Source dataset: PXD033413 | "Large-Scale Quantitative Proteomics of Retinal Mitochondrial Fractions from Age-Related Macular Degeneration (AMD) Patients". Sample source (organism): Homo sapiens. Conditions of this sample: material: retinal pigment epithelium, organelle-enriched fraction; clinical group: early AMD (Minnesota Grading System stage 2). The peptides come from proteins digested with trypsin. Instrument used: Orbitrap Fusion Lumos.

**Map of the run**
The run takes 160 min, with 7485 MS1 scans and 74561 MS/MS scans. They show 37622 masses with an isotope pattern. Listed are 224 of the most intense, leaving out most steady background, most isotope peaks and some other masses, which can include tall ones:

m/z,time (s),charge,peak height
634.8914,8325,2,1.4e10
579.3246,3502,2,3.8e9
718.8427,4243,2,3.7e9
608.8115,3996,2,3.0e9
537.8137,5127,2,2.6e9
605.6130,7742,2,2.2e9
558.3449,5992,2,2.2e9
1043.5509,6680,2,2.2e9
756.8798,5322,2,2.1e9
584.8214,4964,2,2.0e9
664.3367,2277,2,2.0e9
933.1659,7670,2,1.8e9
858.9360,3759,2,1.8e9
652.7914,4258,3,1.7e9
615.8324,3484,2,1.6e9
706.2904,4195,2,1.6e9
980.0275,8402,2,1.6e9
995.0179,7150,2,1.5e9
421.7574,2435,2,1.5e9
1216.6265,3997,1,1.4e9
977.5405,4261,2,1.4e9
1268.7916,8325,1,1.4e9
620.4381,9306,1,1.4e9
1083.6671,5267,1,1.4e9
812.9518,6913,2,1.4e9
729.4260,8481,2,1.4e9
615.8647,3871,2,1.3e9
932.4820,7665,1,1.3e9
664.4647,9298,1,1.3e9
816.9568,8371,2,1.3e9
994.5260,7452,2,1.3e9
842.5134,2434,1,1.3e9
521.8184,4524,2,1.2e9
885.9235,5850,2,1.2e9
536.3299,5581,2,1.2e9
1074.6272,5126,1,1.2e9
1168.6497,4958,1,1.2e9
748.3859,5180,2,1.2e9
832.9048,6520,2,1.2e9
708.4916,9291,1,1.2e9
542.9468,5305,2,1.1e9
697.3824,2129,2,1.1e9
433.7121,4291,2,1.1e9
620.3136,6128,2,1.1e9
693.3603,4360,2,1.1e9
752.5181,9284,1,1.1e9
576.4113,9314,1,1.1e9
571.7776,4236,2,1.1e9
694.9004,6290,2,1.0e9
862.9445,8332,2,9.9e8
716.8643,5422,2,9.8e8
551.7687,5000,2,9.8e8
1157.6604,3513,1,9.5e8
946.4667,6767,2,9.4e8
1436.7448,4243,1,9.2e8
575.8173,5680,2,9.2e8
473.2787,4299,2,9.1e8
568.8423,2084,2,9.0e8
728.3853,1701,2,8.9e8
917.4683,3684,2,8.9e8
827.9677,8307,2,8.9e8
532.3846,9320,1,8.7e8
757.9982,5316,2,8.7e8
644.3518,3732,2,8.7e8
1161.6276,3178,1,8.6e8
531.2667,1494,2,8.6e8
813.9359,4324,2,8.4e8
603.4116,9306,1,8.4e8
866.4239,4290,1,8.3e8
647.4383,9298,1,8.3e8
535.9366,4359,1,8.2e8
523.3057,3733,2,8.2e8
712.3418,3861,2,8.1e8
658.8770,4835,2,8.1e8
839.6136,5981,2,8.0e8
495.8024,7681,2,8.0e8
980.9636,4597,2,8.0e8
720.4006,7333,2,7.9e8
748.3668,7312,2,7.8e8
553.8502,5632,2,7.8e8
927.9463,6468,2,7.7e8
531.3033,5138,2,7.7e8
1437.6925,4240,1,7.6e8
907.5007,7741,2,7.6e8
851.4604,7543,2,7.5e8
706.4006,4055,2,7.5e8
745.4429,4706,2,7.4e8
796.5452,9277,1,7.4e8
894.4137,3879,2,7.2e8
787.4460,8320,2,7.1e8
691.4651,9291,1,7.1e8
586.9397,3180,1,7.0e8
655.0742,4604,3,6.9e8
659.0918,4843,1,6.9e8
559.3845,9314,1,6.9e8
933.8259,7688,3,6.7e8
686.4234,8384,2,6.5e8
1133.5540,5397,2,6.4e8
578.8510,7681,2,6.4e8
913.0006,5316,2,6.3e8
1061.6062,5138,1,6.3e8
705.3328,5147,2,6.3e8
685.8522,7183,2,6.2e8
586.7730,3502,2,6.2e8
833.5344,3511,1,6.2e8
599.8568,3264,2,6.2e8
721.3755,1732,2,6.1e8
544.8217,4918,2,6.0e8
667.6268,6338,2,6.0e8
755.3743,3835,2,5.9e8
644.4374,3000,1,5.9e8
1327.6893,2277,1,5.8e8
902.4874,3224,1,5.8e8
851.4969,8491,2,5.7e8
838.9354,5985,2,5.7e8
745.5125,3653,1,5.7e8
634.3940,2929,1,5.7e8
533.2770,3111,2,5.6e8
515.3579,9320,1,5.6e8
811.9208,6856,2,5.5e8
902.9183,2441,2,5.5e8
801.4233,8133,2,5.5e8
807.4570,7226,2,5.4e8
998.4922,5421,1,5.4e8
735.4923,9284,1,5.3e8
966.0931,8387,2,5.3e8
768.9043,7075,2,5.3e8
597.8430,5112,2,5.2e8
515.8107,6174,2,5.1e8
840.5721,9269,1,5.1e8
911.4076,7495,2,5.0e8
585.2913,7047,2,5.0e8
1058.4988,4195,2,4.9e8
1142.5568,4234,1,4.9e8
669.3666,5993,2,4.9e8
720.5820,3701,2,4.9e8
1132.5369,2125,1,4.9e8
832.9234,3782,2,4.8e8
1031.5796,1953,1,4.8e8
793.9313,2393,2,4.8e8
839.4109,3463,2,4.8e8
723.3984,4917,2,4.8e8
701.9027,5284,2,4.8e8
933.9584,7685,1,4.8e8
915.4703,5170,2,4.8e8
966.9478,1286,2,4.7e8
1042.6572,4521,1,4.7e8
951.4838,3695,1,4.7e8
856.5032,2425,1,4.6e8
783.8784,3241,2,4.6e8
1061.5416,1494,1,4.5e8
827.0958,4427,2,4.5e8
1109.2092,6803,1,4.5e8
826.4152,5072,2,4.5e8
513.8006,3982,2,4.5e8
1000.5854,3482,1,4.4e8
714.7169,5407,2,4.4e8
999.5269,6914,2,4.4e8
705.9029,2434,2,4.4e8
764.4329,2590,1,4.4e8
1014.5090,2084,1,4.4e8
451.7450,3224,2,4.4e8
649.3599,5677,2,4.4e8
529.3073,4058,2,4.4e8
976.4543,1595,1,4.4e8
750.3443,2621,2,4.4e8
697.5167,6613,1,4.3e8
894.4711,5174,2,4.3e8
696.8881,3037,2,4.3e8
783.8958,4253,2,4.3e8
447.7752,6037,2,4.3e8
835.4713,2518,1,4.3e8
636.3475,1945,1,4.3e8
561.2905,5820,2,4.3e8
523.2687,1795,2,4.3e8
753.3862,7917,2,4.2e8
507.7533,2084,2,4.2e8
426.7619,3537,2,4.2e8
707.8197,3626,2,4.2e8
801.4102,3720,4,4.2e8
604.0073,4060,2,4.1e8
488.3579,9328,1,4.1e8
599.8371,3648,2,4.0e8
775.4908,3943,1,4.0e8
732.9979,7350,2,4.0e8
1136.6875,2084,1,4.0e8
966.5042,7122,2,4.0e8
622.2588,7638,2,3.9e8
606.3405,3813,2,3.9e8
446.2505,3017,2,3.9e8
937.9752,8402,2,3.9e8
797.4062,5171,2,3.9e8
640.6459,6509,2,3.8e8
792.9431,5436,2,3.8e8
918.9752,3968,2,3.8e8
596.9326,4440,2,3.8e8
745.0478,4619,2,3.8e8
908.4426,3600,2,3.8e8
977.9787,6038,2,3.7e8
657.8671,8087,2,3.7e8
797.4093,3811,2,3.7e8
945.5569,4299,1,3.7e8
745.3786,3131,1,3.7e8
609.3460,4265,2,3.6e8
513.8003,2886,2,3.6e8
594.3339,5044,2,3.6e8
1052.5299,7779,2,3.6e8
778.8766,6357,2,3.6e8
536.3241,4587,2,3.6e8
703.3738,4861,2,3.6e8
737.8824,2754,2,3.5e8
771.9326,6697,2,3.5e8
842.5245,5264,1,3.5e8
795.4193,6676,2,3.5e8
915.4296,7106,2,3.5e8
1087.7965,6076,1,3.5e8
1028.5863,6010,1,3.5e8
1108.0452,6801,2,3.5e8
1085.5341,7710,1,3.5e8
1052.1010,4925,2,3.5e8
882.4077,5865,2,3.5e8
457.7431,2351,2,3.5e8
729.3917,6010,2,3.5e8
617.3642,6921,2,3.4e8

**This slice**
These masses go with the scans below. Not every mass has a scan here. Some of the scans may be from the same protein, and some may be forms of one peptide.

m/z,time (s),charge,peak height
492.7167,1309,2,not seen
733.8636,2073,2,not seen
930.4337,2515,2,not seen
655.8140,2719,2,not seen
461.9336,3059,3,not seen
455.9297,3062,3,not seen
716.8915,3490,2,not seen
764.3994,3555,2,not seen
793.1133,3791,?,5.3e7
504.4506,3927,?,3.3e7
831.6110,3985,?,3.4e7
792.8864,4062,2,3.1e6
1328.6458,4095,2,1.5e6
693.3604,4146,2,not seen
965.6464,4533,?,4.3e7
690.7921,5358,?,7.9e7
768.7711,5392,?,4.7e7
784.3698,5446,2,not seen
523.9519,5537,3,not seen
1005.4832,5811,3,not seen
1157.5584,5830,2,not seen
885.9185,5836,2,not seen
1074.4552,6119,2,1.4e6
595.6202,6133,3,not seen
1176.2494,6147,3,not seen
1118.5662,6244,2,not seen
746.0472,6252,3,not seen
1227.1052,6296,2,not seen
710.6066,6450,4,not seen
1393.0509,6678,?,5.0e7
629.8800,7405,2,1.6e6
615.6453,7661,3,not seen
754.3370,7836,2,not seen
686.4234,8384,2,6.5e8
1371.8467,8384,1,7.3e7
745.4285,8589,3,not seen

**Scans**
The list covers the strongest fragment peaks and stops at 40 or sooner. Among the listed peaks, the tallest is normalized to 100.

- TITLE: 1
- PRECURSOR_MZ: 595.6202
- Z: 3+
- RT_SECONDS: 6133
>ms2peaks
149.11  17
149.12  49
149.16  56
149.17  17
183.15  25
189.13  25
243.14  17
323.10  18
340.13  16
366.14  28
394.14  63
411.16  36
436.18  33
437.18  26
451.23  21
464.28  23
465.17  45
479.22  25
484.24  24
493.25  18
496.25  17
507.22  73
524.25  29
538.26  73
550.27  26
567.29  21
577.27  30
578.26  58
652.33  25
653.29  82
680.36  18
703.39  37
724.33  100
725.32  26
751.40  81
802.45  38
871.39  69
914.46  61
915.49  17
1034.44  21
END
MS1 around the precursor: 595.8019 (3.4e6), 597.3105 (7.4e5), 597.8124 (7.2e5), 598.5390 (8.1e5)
Peak labels:
724.33 → y6
653.29 → y5
751.40 → b8
538.26 → y4
871.39 → y7
914.46 → b9
189.13 → y1
652.33 → b7
484.24 → int PTGEV
1034.44 → y8
451.23 → y3
Peptide: APVPTGEVYFADSFDR(me)
Assignment confidence: 0.85
Close rivals: APVPTGEVYFADSFD(me)R, probability 0.05
The doubt is over which residue is modified.
From: Calnexin (CANX, P27824)

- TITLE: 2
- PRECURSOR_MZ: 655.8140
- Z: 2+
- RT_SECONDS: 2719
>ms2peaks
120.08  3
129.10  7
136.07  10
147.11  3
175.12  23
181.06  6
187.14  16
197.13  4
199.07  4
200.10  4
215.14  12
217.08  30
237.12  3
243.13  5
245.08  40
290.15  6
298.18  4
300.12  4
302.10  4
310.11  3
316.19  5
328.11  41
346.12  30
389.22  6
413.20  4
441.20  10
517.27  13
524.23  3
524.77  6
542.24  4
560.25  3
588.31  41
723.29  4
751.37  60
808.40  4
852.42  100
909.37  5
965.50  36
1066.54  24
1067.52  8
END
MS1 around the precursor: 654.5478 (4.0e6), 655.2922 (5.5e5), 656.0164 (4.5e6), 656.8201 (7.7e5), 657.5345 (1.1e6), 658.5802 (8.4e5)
Peak labels:
852.42 → y7
751.37 → y6
588.31 → y5
328.11 → b3-18
245.08 → b2
965.50 → y8
217.08 → a2
346.12 → b3
1066.54 → y9
175.12 → y1
187.14 → int TL-28
517.27 → y4
215.14 → int TL
136.07 → Imm-Y
441.20 → b4-18
524.77 → y9-18(2+)
290.15 → y2
389.22 → y3
316.19 → int TLT
298.18 → int TLT-18
542.24 → b5-18
200.10 → int AQ
197.13 → int TL-18
560.25 → b5
Peptide: DETLTYAQVDR
Assignment confidence: 0.99
From: Long-chain fatty acid transport protein 2 (SLC27A2, O14975)

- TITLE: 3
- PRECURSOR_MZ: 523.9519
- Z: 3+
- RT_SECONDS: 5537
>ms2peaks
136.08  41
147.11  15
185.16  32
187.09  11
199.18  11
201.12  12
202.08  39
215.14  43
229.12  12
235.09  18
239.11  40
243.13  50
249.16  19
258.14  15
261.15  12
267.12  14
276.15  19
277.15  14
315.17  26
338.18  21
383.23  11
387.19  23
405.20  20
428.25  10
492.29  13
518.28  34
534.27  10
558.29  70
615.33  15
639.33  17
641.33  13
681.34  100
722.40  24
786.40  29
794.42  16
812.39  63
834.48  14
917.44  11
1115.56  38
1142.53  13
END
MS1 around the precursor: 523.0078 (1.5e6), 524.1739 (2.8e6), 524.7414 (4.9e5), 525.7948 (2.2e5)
Peak labels:
681.34 → y5
558.29 → y9(2+)
243.13 → b2
215.14 → a2
1115.56 → y9
518.28 → p-17(3+)
338.18 → int SHL
794.42 → y6
147.11 → y1
261.15 → y2
534.27 → y4
Peptide: IEVLPSHLFLC(cam)NK
Assignment confidence: 0.99
From: Volume-regulated anion channel subunit LRRC8C (LRRC8C, Q8TDW0)

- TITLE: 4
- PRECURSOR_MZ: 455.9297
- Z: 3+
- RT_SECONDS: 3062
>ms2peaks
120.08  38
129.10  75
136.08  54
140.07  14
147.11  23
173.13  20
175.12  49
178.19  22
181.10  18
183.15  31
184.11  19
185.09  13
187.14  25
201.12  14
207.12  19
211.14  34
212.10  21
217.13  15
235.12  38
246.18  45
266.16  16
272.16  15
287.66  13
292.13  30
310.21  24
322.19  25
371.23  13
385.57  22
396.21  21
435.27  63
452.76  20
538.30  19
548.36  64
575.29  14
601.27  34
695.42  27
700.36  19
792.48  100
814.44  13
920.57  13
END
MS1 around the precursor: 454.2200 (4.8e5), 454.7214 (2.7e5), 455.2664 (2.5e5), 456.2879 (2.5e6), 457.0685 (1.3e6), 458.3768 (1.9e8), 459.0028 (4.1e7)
Peak labels:
792.48 → y6
548.36 → y4
435.27 → y3
175.12 → y1
235.12 → int PH
120.08 → Imm-F
292.13 → b3-17
695.42 → y5
322.19 → y2
385.57 → y9(3+)
212.10 → b2
207.12 → int PH-28
184.11 → a2
181.10 → int T(-h2o)P
266.16 → int HK
287.66 → b5(2+)
920.57 → y7
Peptide: QT(-h2o)PHKPFLLFR
Assignment confidence: 0.85
From: Long-chain fatty acid transport protein 2 (SLC27A2, O14975)

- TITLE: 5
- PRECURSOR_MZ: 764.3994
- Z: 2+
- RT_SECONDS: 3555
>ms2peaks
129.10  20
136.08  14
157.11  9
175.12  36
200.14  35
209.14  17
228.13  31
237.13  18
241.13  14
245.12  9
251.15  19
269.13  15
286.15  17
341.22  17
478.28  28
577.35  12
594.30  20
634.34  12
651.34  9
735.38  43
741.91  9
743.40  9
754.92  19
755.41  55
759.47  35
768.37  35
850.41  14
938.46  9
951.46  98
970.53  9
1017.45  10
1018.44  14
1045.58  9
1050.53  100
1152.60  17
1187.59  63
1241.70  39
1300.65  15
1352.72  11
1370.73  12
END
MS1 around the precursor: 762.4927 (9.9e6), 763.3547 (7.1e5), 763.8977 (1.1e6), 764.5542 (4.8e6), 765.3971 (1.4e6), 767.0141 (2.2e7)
Peak labels: -
Peptide: unidentified

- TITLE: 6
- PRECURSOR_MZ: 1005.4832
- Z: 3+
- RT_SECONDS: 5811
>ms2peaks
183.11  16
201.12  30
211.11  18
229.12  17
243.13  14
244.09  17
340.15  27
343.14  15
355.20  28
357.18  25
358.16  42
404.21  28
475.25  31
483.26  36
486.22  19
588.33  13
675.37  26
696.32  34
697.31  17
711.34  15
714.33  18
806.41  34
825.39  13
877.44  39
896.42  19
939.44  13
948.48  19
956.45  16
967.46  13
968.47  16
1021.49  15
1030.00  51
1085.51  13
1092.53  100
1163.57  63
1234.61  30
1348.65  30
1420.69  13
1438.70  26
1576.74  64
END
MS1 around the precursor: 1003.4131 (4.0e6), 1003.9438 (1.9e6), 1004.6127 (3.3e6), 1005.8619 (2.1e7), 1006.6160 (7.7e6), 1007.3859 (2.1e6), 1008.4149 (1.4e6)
Peak labels:
1092.53 → y12
1576.74 → y17
1163.57 → y13
1030.00 → y21(2+)
358.16 → b3
877.44 → y9
483.26 → int PEKQ
806.41 → y8
696.32 → b6-18
475.25 → y5
201.12 → a2
1348.65 → y15
1234.61 → y14
404.21 → y4
355.20 → int PEK
340.15 → b3-18
675.37 → y7
1438.70 → b12
357.18 → int ELN
948.48 → y10
486.22 → int ELNE
714.33 → b6
211.11 → b2-18
244.09 → int NE
229.12 → b2
956.45 → b8
1021.49 → y21-17(2+)
343.14 → int PMN
711.34 → b12-17(2+)
243.13 → int EL
825.39 → b14-17(2+)
588.33 → y6
1420.69 → b12-18
939.44 → b8-17
1085.51 → y22-18(2+)
Peptide: EVELNELEPEKQPMNAASGAAMSLAGAEK
Assignment confidence: 0.99
From: Amino acid transporter heavy chain SLC3A2 (SLC3A2, P08195)

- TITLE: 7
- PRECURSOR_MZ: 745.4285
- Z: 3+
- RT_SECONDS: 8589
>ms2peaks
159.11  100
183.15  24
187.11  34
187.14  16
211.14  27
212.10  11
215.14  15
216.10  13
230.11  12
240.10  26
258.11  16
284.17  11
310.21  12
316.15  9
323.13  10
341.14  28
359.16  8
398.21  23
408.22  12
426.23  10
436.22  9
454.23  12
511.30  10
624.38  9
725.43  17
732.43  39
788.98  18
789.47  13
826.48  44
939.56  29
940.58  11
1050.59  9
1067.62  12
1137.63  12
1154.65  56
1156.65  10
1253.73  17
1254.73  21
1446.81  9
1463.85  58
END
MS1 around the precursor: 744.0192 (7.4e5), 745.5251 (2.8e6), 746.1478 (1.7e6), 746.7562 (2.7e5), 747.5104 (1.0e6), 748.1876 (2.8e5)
Peak labels:
159.11 → a2
1463.85 → y13
1154.65 → y10
826.48 → y7
732.43 → y13(2+)
187.11 → b2
939.56 → y8
341.14 → int EQT-18
211.14 → int LP
240.10 → int EQ-18
183.15 → int LP-28
398.21 → y3
788.98 → y14(2+)
725.43 → y6
1253.73 → y11
258.11 → int EQ
187.14 → int TL-28
215.14 → int TL
216.10 → int SQ
1067.62 → y9
230.11 → int QT
1137.63 → y10-17
310.21 → int PLV
284.17 → y2
212.10 → int QT-18
511.30 → y4
1050.59 → y9-17
316.15 → b3
624.38 → y5
359.16 → int EQT
Peptide: SVEQTLLPLVSQITTLINHK
Assignment confidence: 0.99
From: Alpha-catulin (CTNNAL1, Q9UBT7)

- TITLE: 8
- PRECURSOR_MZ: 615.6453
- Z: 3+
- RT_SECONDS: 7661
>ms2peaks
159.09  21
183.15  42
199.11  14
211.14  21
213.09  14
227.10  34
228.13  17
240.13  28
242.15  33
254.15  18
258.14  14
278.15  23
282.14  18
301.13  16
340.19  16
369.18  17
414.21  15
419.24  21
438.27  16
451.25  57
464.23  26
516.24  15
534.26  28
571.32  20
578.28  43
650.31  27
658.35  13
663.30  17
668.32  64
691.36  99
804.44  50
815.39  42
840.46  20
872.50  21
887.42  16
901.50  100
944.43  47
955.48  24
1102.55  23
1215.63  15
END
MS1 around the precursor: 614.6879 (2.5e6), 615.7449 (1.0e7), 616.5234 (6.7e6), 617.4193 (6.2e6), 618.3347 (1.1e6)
Peak labels:
901.50 → y7
691.36 → y5
668.32 → b6
451.25 → y7(2+)
804.44 → y6
944.43 → b8
578.28 → y4
183.15 → int PL-28
815.39 → b7
227.10 → int EP
534.26 → int EKEF
240.13 → int EK-18
650.31 → b6-18
464.23 → y3
278.15 → y2
211.14 → int PL
159.09 → Imm-W
282.14 → b3
254.15 → a3
228.13 → int LN
340.19 → int EPL
438.27 → int PLLN
301.13 → int NW
414.21 → int LNW
199.11 → int EP-28
258.14 → int EK
Peptide: (pyro)-EAVEKEFEPLLNWMK
Assignment confidence: 0.75
From: Endoplasmin (HSP90B1, P14625), if the peptide is right

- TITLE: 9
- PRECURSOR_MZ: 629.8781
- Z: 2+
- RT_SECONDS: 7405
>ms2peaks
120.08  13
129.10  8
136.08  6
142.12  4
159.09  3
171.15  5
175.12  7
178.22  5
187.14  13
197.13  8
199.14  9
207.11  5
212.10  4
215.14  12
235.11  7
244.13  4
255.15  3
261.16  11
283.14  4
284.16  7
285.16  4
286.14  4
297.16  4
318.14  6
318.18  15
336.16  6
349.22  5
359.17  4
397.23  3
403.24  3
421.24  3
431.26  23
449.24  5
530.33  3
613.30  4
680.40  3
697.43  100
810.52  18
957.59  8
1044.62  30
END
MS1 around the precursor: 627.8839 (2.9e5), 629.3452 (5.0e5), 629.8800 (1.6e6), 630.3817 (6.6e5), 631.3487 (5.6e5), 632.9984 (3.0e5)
Peak labels:
697.43 → y6
1044.62 → y9
810.52 → y7
120.08 → Imm-F
187.14 → a2
215.14 → b2
957.59 → y8
197.13 → b2-18
235.11 → int SF
284.16 → b3-18
175.12 → y1
336.16 → int TSF
318.14 → int TSF-18
349.22 → y6(2+)
207.11 → int SF-28
449.24 → b4
297.16 → int PAQ
421.24 → a4
680.40 → y6-17
Peptide: LTSFLPAQLLR
Assignment confidence: 0.99
From: Amino acid transporter heavy chain SLC3A2 (SLC3A2, P08195)

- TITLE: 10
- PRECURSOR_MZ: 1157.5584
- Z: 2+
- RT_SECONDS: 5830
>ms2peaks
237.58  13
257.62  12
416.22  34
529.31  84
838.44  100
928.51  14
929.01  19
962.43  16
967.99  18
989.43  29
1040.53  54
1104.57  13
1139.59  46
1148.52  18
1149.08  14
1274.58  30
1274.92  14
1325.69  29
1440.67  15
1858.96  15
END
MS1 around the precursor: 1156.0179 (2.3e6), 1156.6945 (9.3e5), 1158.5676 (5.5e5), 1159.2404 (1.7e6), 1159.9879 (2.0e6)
Peak labels:
838.44 → y8
529.31 → y5
1040.53 → y10
1139.59 → y11
416.22 → y4
1274.58 → b12
989.43 → b10
1325.69 → y12
Peptide: SFSTGSDLGHWVTTPPDIPGSR
Assignment confidence: 0.90
From: Mitochondrial outer membrane protein SLC25A46 (SLC25A46, Q96AG3)

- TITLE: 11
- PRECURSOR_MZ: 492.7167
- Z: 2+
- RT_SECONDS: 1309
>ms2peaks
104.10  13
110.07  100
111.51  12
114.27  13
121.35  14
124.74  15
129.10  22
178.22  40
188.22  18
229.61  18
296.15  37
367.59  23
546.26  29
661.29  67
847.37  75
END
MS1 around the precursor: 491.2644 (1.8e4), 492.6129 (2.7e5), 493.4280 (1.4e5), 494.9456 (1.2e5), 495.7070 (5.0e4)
Peak labels:
110.07 → Imm-H
847.37 → y6
661.29 → y5
296.15 → a2
546.26 → y4
Peptide: HWDQNER
Assignment confidence: 0.99
From: Amino acid transporter heavy chain SLC3A2 (SLC3A2, P08195)

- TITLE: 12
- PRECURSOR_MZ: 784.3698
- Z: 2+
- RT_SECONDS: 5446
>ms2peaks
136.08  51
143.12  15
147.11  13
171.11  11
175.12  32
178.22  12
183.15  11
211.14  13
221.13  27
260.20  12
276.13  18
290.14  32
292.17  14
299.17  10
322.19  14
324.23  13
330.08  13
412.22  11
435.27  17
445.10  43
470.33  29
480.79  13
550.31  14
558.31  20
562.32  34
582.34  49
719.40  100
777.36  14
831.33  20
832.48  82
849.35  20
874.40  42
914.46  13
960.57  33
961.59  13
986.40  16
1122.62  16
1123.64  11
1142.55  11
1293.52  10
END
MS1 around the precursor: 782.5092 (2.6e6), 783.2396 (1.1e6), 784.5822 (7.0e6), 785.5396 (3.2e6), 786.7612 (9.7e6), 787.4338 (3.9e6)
Peak labels:
719.40 → y5
832.48 → y6
136.08 → Imm-Y
582.34 → y4
445.10 → b4
562.32 → y8(2+)
960.57 → y7
175.12 → y1
849.35 → b7
831.33 → b7-18
435.27 → y3
986.40 → b8
292.17 → int YK
322.19 → y2
330.08 → b3
480.79 → y7(2+)
1123.64 → y8
Peptide: C(pyrocam)GEDYKLHFIFR
Assignment confidence: 0.70
From: Calnexin (CANX, P27824) (or a close relative), if the peptide is right

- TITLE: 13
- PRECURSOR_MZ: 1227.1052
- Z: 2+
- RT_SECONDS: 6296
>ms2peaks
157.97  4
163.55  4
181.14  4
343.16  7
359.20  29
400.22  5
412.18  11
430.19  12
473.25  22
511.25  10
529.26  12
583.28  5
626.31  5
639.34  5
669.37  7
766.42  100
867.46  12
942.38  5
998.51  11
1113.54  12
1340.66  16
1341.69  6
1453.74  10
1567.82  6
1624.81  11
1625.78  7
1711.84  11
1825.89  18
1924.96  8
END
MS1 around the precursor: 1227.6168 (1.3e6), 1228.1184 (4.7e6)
Peak labels:
766.42 → y7
359.20 → y3
473.25 → y4
1825.89 → y17
1340.66 → b13
430.19 → b4
529.26 → b5
867.46 → y8
1113.54 → b11
998.51 → y9
1711.84 → y16
412.18 → b4-18
1624.81 → y15
511.25 → b5-18
1453.74 → y13
1924.96 → y18
343.16 → b3
669.37 → y6
400.22 → int SVVN
Peptide: VDQSVVNSGNLLNDMTPPVNPSR
Assignment confidence: 0.99
From: Calnexin (CANX, P27824)

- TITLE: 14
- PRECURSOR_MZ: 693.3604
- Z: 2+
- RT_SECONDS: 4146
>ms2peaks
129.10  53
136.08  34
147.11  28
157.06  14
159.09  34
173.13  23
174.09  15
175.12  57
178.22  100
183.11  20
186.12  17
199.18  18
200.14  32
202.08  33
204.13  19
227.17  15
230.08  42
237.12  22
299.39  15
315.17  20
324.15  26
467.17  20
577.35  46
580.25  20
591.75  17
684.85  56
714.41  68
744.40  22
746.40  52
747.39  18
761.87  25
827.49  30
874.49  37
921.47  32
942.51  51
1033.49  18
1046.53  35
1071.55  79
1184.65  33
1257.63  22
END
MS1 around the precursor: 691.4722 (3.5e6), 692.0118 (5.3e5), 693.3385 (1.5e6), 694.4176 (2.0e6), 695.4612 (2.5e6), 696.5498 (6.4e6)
Peak labels:
1071.55 → y9
714.41 → y6
175.12 → y1
684.85 → p-17(2+)
942.51 → y8
577.35 → y5
202.08 → b2
1184.65 → y10
827.49 → y7
315.17 → b3
174.09 → a2
Peptide: NSIEDIHAFAIR
Assignment confidence: 0.99
From: Protein FAM114A2 (FAM114A2, Q9NRY5)

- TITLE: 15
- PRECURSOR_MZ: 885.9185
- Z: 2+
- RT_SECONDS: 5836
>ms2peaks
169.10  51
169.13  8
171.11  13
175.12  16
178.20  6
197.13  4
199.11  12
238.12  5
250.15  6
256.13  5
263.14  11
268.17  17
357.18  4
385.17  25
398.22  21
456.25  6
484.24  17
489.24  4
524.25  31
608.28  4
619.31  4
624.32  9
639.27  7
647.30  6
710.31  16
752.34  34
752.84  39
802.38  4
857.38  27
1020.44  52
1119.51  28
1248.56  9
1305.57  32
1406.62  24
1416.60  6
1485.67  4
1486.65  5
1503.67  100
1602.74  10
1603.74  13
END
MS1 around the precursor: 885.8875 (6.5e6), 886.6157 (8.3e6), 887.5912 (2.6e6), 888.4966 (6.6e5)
Against scan 1, this peptide measures about 14.02 Da lighter. Moved by the same mass: scan 1's y1 to 175.12, y4 to 524.25, y5 to 639.27, y6 to 710.31, y7 to 857.38.
Peak labels:
1503.67 → y13
1020.44 → y8
169.10 → b2
752.84 → y13(2+) 13C
752.34 → y13(2+)
1305.57 → y11
524.25 → y4
1119.51 → y9
857.38 → y7
385.17 → int PTGE
1406.62 → y12
268.17 → b3
484.24 → int PTGEV
175.12 → y1
710.31 → y6
1603.74 → y14 13C
171.11 → int PT-28
199.11 → int PT
263.14 → int VY
1602.74 → y14
1248.56 → y10
169.13 → int PV-28
639.27 → y5
250.15 → b3-18
647.30 → int PTGEVY
1486.65 → y13-17
238.12 → int PTG-18
256.13 → int PTG
1485.67 → y13-18
197.13 → int PV
Peptide: APVPTGEVYFADSFDR
Assignment confidence: 0.99
From: Calnexin (CANX, P27824)

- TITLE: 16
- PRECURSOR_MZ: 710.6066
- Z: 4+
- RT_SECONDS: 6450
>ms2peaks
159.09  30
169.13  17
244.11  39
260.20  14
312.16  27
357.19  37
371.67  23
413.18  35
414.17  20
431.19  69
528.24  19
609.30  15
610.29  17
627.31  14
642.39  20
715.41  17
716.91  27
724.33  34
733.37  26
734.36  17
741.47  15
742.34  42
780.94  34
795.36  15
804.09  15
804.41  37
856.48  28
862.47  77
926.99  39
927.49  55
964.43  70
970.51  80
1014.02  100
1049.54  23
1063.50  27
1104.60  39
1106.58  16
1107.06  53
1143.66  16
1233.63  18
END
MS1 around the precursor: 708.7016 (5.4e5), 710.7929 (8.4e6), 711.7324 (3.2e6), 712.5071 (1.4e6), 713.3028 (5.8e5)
Peak labels:
1014.02 → y16(2+)
970.51 → y15(2+)
862.47 → y13(2+)
431.19 → b5
927.49 → y14(2+) 13C
1107.06 → y18(2+)
742.34 → b8
926.99 → y14(2+)
413.18 → b5-18
780.94 → y12(2+)
724.33 → b8-18
716.91 → y11(2+)
312.16 → int PVD
1049.54 → y17(2+)
528.24 → b6
1233.63 → y21(2+)
609.30 → b7-18
795.36 → b9-18
627.31 → b7
260.20 → y2
Peptide: QTSGGPVDASSEYQQELERELFKLK
Assignment confidence: 0.99
From: ATP synthase peripheral stalk subunit F6, mitochondrial (ATP5PF, P18859)

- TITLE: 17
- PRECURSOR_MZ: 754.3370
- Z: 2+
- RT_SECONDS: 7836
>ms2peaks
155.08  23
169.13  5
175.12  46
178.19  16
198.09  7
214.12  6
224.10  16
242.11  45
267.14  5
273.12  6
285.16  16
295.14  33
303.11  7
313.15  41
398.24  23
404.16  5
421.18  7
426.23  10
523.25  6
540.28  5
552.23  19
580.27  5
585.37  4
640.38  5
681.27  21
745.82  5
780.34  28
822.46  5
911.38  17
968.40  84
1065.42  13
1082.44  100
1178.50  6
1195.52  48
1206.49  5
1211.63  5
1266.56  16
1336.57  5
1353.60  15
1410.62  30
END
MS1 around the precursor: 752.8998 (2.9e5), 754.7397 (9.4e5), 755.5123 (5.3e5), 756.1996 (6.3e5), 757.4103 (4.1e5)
Peak labels:
1082.44 → y9
968.40 → y8
1195.52 → y10
175.12 → y1
242.11 → b3
313.15 → b4
295.14 → b4-18
1410.62 → y13
780.34 → y6
398.24 → a5
155.08 → b2
681.27 → y5
552.23 → y4
911.38 → y7
224.10 → b3-18
1266.56 → y11
285.16 → a4
1353.60 → y12
1065.42 → y9-17
426.23 → b5
303.11 → int NGM
421.18 → y3
523.25 → b6-17
273.12 → y2-17
214.12 → a3
1178.50 → y10-17
540.28 → b6
745.82 → p-17(2+)
404.16 → y3-17
580.27 → b7-17
1336.57 → y12-17
Peptide: PGSALNGMVEMMDR
Assignment confidence: 0.99
From: Isoleucine--tRNA ligase, mitochondrial (IARS2, Q9NSE4)

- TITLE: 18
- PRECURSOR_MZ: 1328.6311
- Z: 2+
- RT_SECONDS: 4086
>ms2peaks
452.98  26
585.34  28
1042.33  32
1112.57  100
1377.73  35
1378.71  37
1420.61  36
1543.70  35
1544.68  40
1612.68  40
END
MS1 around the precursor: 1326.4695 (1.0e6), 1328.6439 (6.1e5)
Peak labels:
1112.57 → y10
1543.70 → b14
1377.73 → y12
585.34 → y5
Peptide: STVC(cam)GPESFTPDHKPLMGEAPELR as its M+1 isotope
Assignment confidence: 0.60
From: Sarcosine dehydrogenase, mitochondrial (SARDH, Q9UL12), if the peptide is right

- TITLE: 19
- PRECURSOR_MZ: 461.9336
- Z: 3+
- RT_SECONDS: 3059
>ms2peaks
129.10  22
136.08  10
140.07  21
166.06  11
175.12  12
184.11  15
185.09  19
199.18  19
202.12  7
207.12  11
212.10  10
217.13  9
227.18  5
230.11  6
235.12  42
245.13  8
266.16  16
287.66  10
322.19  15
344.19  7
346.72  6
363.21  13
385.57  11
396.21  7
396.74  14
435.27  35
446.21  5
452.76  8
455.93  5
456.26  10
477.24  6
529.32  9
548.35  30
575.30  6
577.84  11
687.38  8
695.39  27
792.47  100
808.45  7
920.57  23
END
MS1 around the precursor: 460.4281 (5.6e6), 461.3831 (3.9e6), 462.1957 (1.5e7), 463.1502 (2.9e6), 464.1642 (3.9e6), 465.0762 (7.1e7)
Against scan 4, this peptide measures about 18.01 Da heavier. Shared peaks include scan 4's y1, y2, y3, y4, y6, y7 and y9(3+). Shifted by that mass: scan 4's b2 to 230.11.
Peak labels:
792.47 → y6
235.12 → int PH
435.27 → y3
548.35 → y4
920.57 → y7
199.18 → int LL-28
266.16 → int HK
322.19 → y2
396.74 → y6(2+)
363.21 → int PHK
175.12 → y1
385.57 → y9(3+)
577.84 → y9(2+)
207.12 → int PH-28
212.10 → b2-18
456.26 → p-17(3+)
287.66 → b5-18(2+)
529.32 → y8(2+)
217.13 → int PF-28
245.13 → int PF
202.12 → a2
230.11 → b2
575.30 → b5-17
446.21 → b4-18
455.93 → p-18(3+)
227.18 → int LL
Peptide: QTPHKPFLLFR
Assignment confidence: 0.99
From: Long-chain fatty acid transport protein 2 (SLC27A2, O14975)

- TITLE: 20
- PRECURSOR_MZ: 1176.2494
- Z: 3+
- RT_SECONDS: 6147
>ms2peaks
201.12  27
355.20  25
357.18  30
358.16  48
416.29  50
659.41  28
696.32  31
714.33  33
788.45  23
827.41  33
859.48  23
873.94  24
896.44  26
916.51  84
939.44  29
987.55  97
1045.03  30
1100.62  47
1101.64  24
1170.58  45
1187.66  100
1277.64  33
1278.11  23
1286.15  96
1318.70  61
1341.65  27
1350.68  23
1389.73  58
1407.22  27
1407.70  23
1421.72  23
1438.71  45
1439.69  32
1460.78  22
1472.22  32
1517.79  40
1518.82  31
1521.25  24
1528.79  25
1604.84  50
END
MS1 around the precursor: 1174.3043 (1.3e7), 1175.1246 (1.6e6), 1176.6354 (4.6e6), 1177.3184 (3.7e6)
Relative to scan 6, the neutral mass is about 512.30 Da heavier. Recurring here: scan 6's b3, b6 and b12. Moved by the same mass: scan 6's y4 to 916.51 (y9 here), y5 to 987.55 (y10 here), y6 to 1100.62 (y11 here), y7 to 1187.66 (y12 here), y8 to 1318.70 (y13 here).
Peak labels:
1187.66 → y12
987.55 → y10
1286.15 → y26(2+)
916.51 → y9
1318.70 → y13
1389.73 → y14
416.29 → y4
1604.84 → y17
358.16 → b3
1100.62 → y11
1170.58 → p-17(3+)
1438.71 → b12
1517.79 → y16
714.33 → b6
827.41 → b7
1277.64 → y26-17(2+)
696.32 → b6-18
357.18 → int ELN
1045.03 → y22(2+)
939.44 → b8-17
659.41 → y6
201.12 → a2
1341.65 → y27-18(2+)
1407.22 → y28(2+)
1528.79 → y30(2+)
355.20 → int PEK
788.45 → y7
1350.68 → y27(2+)
859.48 → y8
1460.78 → y15
Peptide: EVELNELEPEKQPMNAASGAAMSLAGAEKN(deam)GLVK
Assignment confidence: 0.55
From: Amino acid transporter heavy chain SLC3A2 (SLC3A2, P08195), if the peptide is right

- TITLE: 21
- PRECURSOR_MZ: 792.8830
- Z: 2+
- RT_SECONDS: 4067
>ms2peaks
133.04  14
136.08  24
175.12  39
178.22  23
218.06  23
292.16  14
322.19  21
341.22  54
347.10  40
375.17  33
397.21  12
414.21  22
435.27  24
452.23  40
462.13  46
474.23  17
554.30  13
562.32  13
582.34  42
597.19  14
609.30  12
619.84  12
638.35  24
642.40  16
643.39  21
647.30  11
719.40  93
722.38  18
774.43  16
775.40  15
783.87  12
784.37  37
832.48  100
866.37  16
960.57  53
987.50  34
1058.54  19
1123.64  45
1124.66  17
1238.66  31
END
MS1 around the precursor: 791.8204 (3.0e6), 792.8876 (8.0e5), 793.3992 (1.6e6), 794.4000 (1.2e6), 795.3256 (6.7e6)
Peak labels:
832.48 → y6
719.40 → y5
960.57 → y7
462.13 → b4
1123.64 → y8
582.34 → y4
347.10 → b3
175.12 → y1
784.37 → p-17(2+)
1238.66 → y9
136.08 → Imm-Y
435.27 → y3
218.06 → b2
322.19 → y2
866.37 → b7
292.16 → int YK
133.04 → a1
562.32 → y8(2+)
783.87 → p-18(2+)
619.84 → y9(2+)
Peptide: C(cam)GEDYKLHFIFR
Assignment confidence: 0.99
From: Calnexin (CANX, P27824) (or a close relative)

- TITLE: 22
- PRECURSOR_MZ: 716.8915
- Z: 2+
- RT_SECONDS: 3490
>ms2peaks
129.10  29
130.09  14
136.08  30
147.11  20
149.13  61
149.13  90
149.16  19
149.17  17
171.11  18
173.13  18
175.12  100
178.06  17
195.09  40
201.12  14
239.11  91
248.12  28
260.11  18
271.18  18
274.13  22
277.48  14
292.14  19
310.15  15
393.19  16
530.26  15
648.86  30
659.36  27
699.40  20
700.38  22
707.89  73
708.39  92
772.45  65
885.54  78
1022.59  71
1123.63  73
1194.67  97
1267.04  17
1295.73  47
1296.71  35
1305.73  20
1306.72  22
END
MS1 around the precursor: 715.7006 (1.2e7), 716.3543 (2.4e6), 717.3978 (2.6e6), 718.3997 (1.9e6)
Peak labels:
175.12 → y1
1194.67 → y10
708.39 → p-17(2+)
239.11 → b2
885.54 → y7
707.89 → p-18(2+)
1123.63 → y9
1022.59 → y8
772.45 → y6
1295.73 → y11
659.36 → y5
292.14 → b3-18
271.18 → y2-17
393.19 → b4-18
310.15 → b3
Peptide: HTATHLLNWALR
Assignment confidence: 0.99
From: Alanine--tRNA ligase, mitochondrial (AARS2, Q5JTZ9)

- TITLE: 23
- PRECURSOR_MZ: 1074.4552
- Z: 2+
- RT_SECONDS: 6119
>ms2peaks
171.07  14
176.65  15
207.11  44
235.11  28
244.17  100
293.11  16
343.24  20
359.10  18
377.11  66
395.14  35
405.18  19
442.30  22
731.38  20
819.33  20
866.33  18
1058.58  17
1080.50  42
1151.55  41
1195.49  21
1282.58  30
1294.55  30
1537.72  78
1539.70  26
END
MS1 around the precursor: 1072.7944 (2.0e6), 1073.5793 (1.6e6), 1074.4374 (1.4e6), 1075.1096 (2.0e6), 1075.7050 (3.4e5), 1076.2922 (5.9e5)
Peak labels:
244.17 → y2
1537.72 → y14
377.11 → int C(cam)TD
207.11 → a2
1080.50 → y9
1151.55 → y10
395.14 → b3
1282.58 → y11
235.11 → b2
442.30 → y4
731.38 → y6
343.24 → y3
866.33 → b8
359.10 → int C(cam)TD-18
Peptide: SFC(cam)TDPASMASFDC(cam)EVVPK
Assignment confidence: 0.99
From: Receptor-type tyrosine-protein phosphatase eta (PTPRJ, Q12913)

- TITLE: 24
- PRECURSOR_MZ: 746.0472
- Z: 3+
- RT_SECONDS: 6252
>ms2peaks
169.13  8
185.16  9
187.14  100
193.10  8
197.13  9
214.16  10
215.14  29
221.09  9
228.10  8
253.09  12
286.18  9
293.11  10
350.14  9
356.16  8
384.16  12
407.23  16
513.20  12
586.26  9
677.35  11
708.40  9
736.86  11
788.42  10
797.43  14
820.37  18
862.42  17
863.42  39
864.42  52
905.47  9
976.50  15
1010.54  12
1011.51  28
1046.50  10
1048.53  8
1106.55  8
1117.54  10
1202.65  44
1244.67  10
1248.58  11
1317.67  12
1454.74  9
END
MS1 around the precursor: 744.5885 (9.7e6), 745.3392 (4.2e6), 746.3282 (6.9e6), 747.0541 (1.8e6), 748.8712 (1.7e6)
Peak labels:
187.14 → a2
1202.65 → y12
215.14 → b2
1011.51 → y19(2+)
1317.67 → y13
384.16 → int YGY
708.40 → y6
286.18 → b3
197.13 → y3(2+)
1454.74 → y14
Peptide: TIAYGYIHDPSGGPVSLDFVK
Assignment confidence: 0.90
From: Sarcosine dehydrogenase, mitochondrial (SARDH, Q9UL12)

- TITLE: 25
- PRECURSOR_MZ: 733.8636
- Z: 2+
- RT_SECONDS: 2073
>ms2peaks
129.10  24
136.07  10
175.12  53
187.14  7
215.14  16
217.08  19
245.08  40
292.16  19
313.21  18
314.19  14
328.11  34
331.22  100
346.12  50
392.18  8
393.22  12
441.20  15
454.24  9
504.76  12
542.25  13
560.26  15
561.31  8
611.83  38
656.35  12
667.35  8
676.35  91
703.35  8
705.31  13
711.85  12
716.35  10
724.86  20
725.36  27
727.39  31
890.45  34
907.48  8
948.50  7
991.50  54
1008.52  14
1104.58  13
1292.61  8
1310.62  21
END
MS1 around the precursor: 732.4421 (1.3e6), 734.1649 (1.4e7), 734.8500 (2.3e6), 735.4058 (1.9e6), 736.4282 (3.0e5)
Against scan 2, this peptide measures about 156.10 Da heavier. Recurring here: scan 2's b2, b3, b5 and y1. Moved by the same mass: scan 2's y6 to 907.48 (y7 here), y7 to 1008.52 (y8 here).
Peak labels:
331.22 → y2
676.35 → y11(2+)
991.50 → y8-17
175.12 → y1
346.12 → b3
245.08 → b2
611.83 → y10(2+)
890.45 → y7-17
328.11 → b3-18
727.39 → y6-17
725.36 → p-17(2+)
724.86 → p-18(2+)
217.08 → a2
313.21 → y2-18
215.14 → int TL
560.26 → b5
441.20 → b4-18
1008.52 → y8
314.19 → y2-17
542.25 → b5-18
1104.58 → y9-17
705.31 → b6-18
504.76 → y8(2+)
656.35 → y5-17
136.07 → Imm-Y
454.24 → y7(2+)
667.35 → y11-18(2+)
1292.61 → b11
907.48 → y7
561.31 → y9(2+)
187.14 → int TL-28
Peptide: DETLTYAQVDRR
Assignment confidence: 0.99
From: Long-chain fatty acid transport protein 2 (SLC27A2, O14975)

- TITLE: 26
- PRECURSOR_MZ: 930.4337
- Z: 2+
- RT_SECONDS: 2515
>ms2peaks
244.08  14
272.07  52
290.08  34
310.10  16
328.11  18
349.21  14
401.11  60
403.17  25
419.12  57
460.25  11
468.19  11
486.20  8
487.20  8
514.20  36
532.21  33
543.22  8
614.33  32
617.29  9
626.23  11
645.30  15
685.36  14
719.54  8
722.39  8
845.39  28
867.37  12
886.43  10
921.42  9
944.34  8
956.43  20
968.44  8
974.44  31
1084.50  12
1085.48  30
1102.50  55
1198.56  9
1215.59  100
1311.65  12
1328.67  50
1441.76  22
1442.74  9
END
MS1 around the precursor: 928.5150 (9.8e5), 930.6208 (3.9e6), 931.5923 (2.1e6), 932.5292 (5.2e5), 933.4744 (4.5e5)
Peak labels:
1215.59 → y10
401.11 → b3-18
419.12 → b3
1102.50 → y9
272.07 → b2-18
1328.67 → y11
514.20 → b4-18
290.08 → b2
532.21 → b4
614.33 → y5
974.44 → y8
1085.48 → y9-17
845.39 → y7
403.17 → int C(cam)EL
1441.76 → y12
956.43 → y8-18
645.30 → b5
685.36 → y6
349.21 → y3
1084.50 → y9-18
1311.65 → y11-17
460.25 → y4-17
886.43 → b7
1198.56 → y10-17
921.42 → p-18(2+)
Peptide: EC(cam)ELLLQEC(cam)AHQTTK
Assignment confidence: 0.99
From: SEC14-like protein 2 (SEC14L2, O76054)

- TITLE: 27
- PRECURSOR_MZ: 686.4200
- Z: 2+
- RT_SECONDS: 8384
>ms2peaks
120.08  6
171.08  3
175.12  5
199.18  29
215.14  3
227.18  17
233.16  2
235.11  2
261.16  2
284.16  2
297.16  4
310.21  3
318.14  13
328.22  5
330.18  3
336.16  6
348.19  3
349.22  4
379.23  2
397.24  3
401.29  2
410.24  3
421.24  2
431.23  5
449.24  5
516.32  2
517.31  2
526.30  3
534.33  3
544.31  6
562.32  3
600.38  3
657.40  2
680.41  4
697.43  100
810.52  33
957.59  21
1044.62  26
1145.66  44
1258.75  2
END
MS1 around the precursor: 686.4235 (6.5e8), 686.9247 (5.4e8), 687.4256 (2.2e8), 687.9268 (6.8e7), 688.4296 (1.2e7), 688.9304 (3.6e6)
Compared with scan 9, this peptide measures about 113.08 Da heavier. Shared peaks include that scan's y1, y6, y6(2+), y7, y8 and y9. Shifted by that mass: scan 9's b2 to 328.22 (b3 here), b4 to 562.32 (b5 here).
Peak labels:
697.43 → y6
1145.66 → y10
810.52 → y7
199.18 → a2
1044.62 → y9
957.59 → y8
227.18 → b2
318.14 → int TSF-18
336.16 → int TSF
544.31 → b5-18
120.08 → Imm-F
175.12 → y1
449.24 → int LTSF
328.22 → b3
680.41 → y6-17
349.22 → y6(2+)
297.16 → int PAQ
410.24 → int LPAQ
397.24 → b4-18
348.19 → int SFL
562.32 → b5
310.21 → b3-18
215.14 → int LT
330.18 → int SFL-18
534.33 → a5
600.38 → y5
657.40 → b6-18
1258.75 → y11
233.16 → int FL-28
235.11 → int SF
261.16 → int FL
401.29 → y3
Peptide: LLTSFLPAQLLR
Assignment confidence: 0.99
From: Amino acid transporter heavy chain SLC3A2 (SLC3A2, P08195)

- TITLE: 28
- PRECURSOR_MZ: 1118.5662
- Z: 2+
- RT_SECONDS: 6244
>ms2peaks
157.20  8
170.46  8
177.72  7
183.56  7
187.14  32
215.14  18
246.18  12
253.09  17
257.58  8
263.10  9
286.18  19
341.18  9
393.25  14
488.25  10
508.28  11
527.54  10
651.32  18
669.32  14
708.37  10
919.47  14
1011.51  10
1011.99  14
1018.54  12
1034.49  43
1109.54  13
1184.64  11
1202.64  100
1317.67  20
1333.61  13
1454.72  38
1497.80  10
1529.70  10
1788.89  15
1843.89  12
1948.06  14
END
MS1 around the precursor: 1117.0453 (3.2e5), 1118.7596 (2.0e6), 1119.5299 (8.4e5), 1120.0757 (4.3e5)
The same neutral mass as scan 24, at another charge and at about the same time. Recurring here: that scan's b2, b3, y12, y13, y14 and y19(2+).
Peak labels:
1202.64 → y12
1034.49 → b9
1454.72 → y14
187.14 → a2
1317.67 → y13
286.18 → b3
215.14 → b2
651.32 → b6-18
253.09 → int HD
393.25 → y3
669.32 → b6
919.47 → b8
1018.54 → y10
246.18 → y2
1843.89 → b18
508.28 → y4
1184.64 → y12-18
488.25 → b5-18
1011.51 → y19(2+)
Peptide: TIAYGYIHDPSGGPVSLDFVK
Assignment confidence: 0.99
From: Sarcosine dehydrogenase, mitochondrial (SARDH, Q9UL12)

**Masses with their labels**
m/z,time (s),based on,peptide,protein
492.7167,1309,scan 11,HWDQNER,SLC3A2
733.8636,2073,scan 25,DETLTYAQVDRR,SLC27A2
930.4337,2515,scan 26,EC(cam)ELLLQEC(cam)AHQTTK,SEC14L2
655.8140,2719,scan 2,DETLTYAQVDR,SLC27A2
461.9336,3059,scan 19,QTPHKPFLLFR,SLC27A2
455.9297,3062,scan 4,QT(-h2o)PHKPFLLFR,SLC27A2
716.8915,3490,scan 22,HTATHLLNWALR,AARS2
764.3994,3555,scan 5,not assigned,-
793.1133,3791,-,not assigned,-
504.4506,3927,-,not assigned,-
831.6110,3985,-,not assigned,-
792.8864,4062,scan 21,C(cam)GEDYKLHFIFR,CANX (or a close relative)
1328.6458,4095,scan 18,STVC(cam)GPESFTPDHKPLMGEAPELR as its M+1 isotope (uncertain),"SARDH, if the peptide is right"
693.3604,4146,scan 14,NSIEDIHAFAIR,FAM114A2
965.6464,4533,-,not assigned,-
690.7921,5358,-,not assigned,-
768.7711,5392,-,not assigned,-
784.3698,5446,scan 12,C(pyrocam)GEDYKLHFIFR (uncertain),"CANX (or a close relative), if the peptide is right"
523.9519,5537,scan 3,IEVLPSHLFLC(cam)NK,LRRC8C
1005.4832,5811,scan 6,EVELNELEPEKQPMNAASGAAMSLAGAEK,SLC3A2
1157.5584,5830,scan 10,SFSTGSDLGHWVTTPPDIPGSR,SLC25A46
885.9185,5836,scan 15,APVPTGEVYFADSFDR,CANX
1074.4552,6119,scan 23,SFC(cam)TDPASMASFDC(cam)EVVPK,PTPRJ
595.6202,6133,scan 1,APVPTGEVYFADSFDR(me) (site uncertain),CANX
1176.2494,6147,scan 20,EVELNELEPEKQPMNAASGAAMSLAGAEKN(deam)GLVK (uncertain),"SLC3A2, if the peptide is right"
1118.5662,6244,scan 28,TIAYGYIHDPSGGPVSLDFVK,SARDH
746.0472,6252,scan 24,TIAYGYIHDPSGGPVSLDFVK,SARDH
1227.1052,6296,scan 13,VDQSVVNSGNLLNDMTPPVNPSR,CANX
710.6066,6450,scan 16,QTSGGPVDASSEYQQELERELFKLK,ATP5PF
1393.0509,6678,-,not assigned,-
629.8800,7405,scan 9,LTSFLPAQLLR,SLC3A2
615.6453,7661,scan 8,(pyro)-EAVEKEFEPLLNWMK (uncertain),"HSP90B1, if the peptide is right"
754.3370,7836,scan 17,PGSALNGMVEMMDR,IARS2
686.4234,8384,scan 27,LLTSFLPAQLLR,SLC3A2
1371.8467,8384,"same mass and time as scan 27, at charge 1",LLTSFLPAQLLR,SLC3A2
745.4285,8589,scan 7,SVEQTLLPLVSQITTLINHK,CTNNAL1

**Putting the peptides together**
- Scans 1, 13, 15 and 21: 3 peptides of Calnexin (CANX, P27824). These scans cover residues 62-77, 194-205 and 252-274 of its 592 residues. 1 of the peptides could also come from a close relative. Scan 12 may belong here too.
- Scans 2, 4, 19 and 25: 3 peptides of Long-chain fatty acid transport protein 2 (SLC27A2, O14975). These scans cover residues 65-87 of its 620 residues.
- Scans 6, 9, 11 and 27: 4 peptides of Amino acid transporter heavy chain SLC3A2 (SLC3A2, P08195). These scans cover residues 112-140, 440-451 and 556-562 of its 630 residues. Scan 20 may belong here too.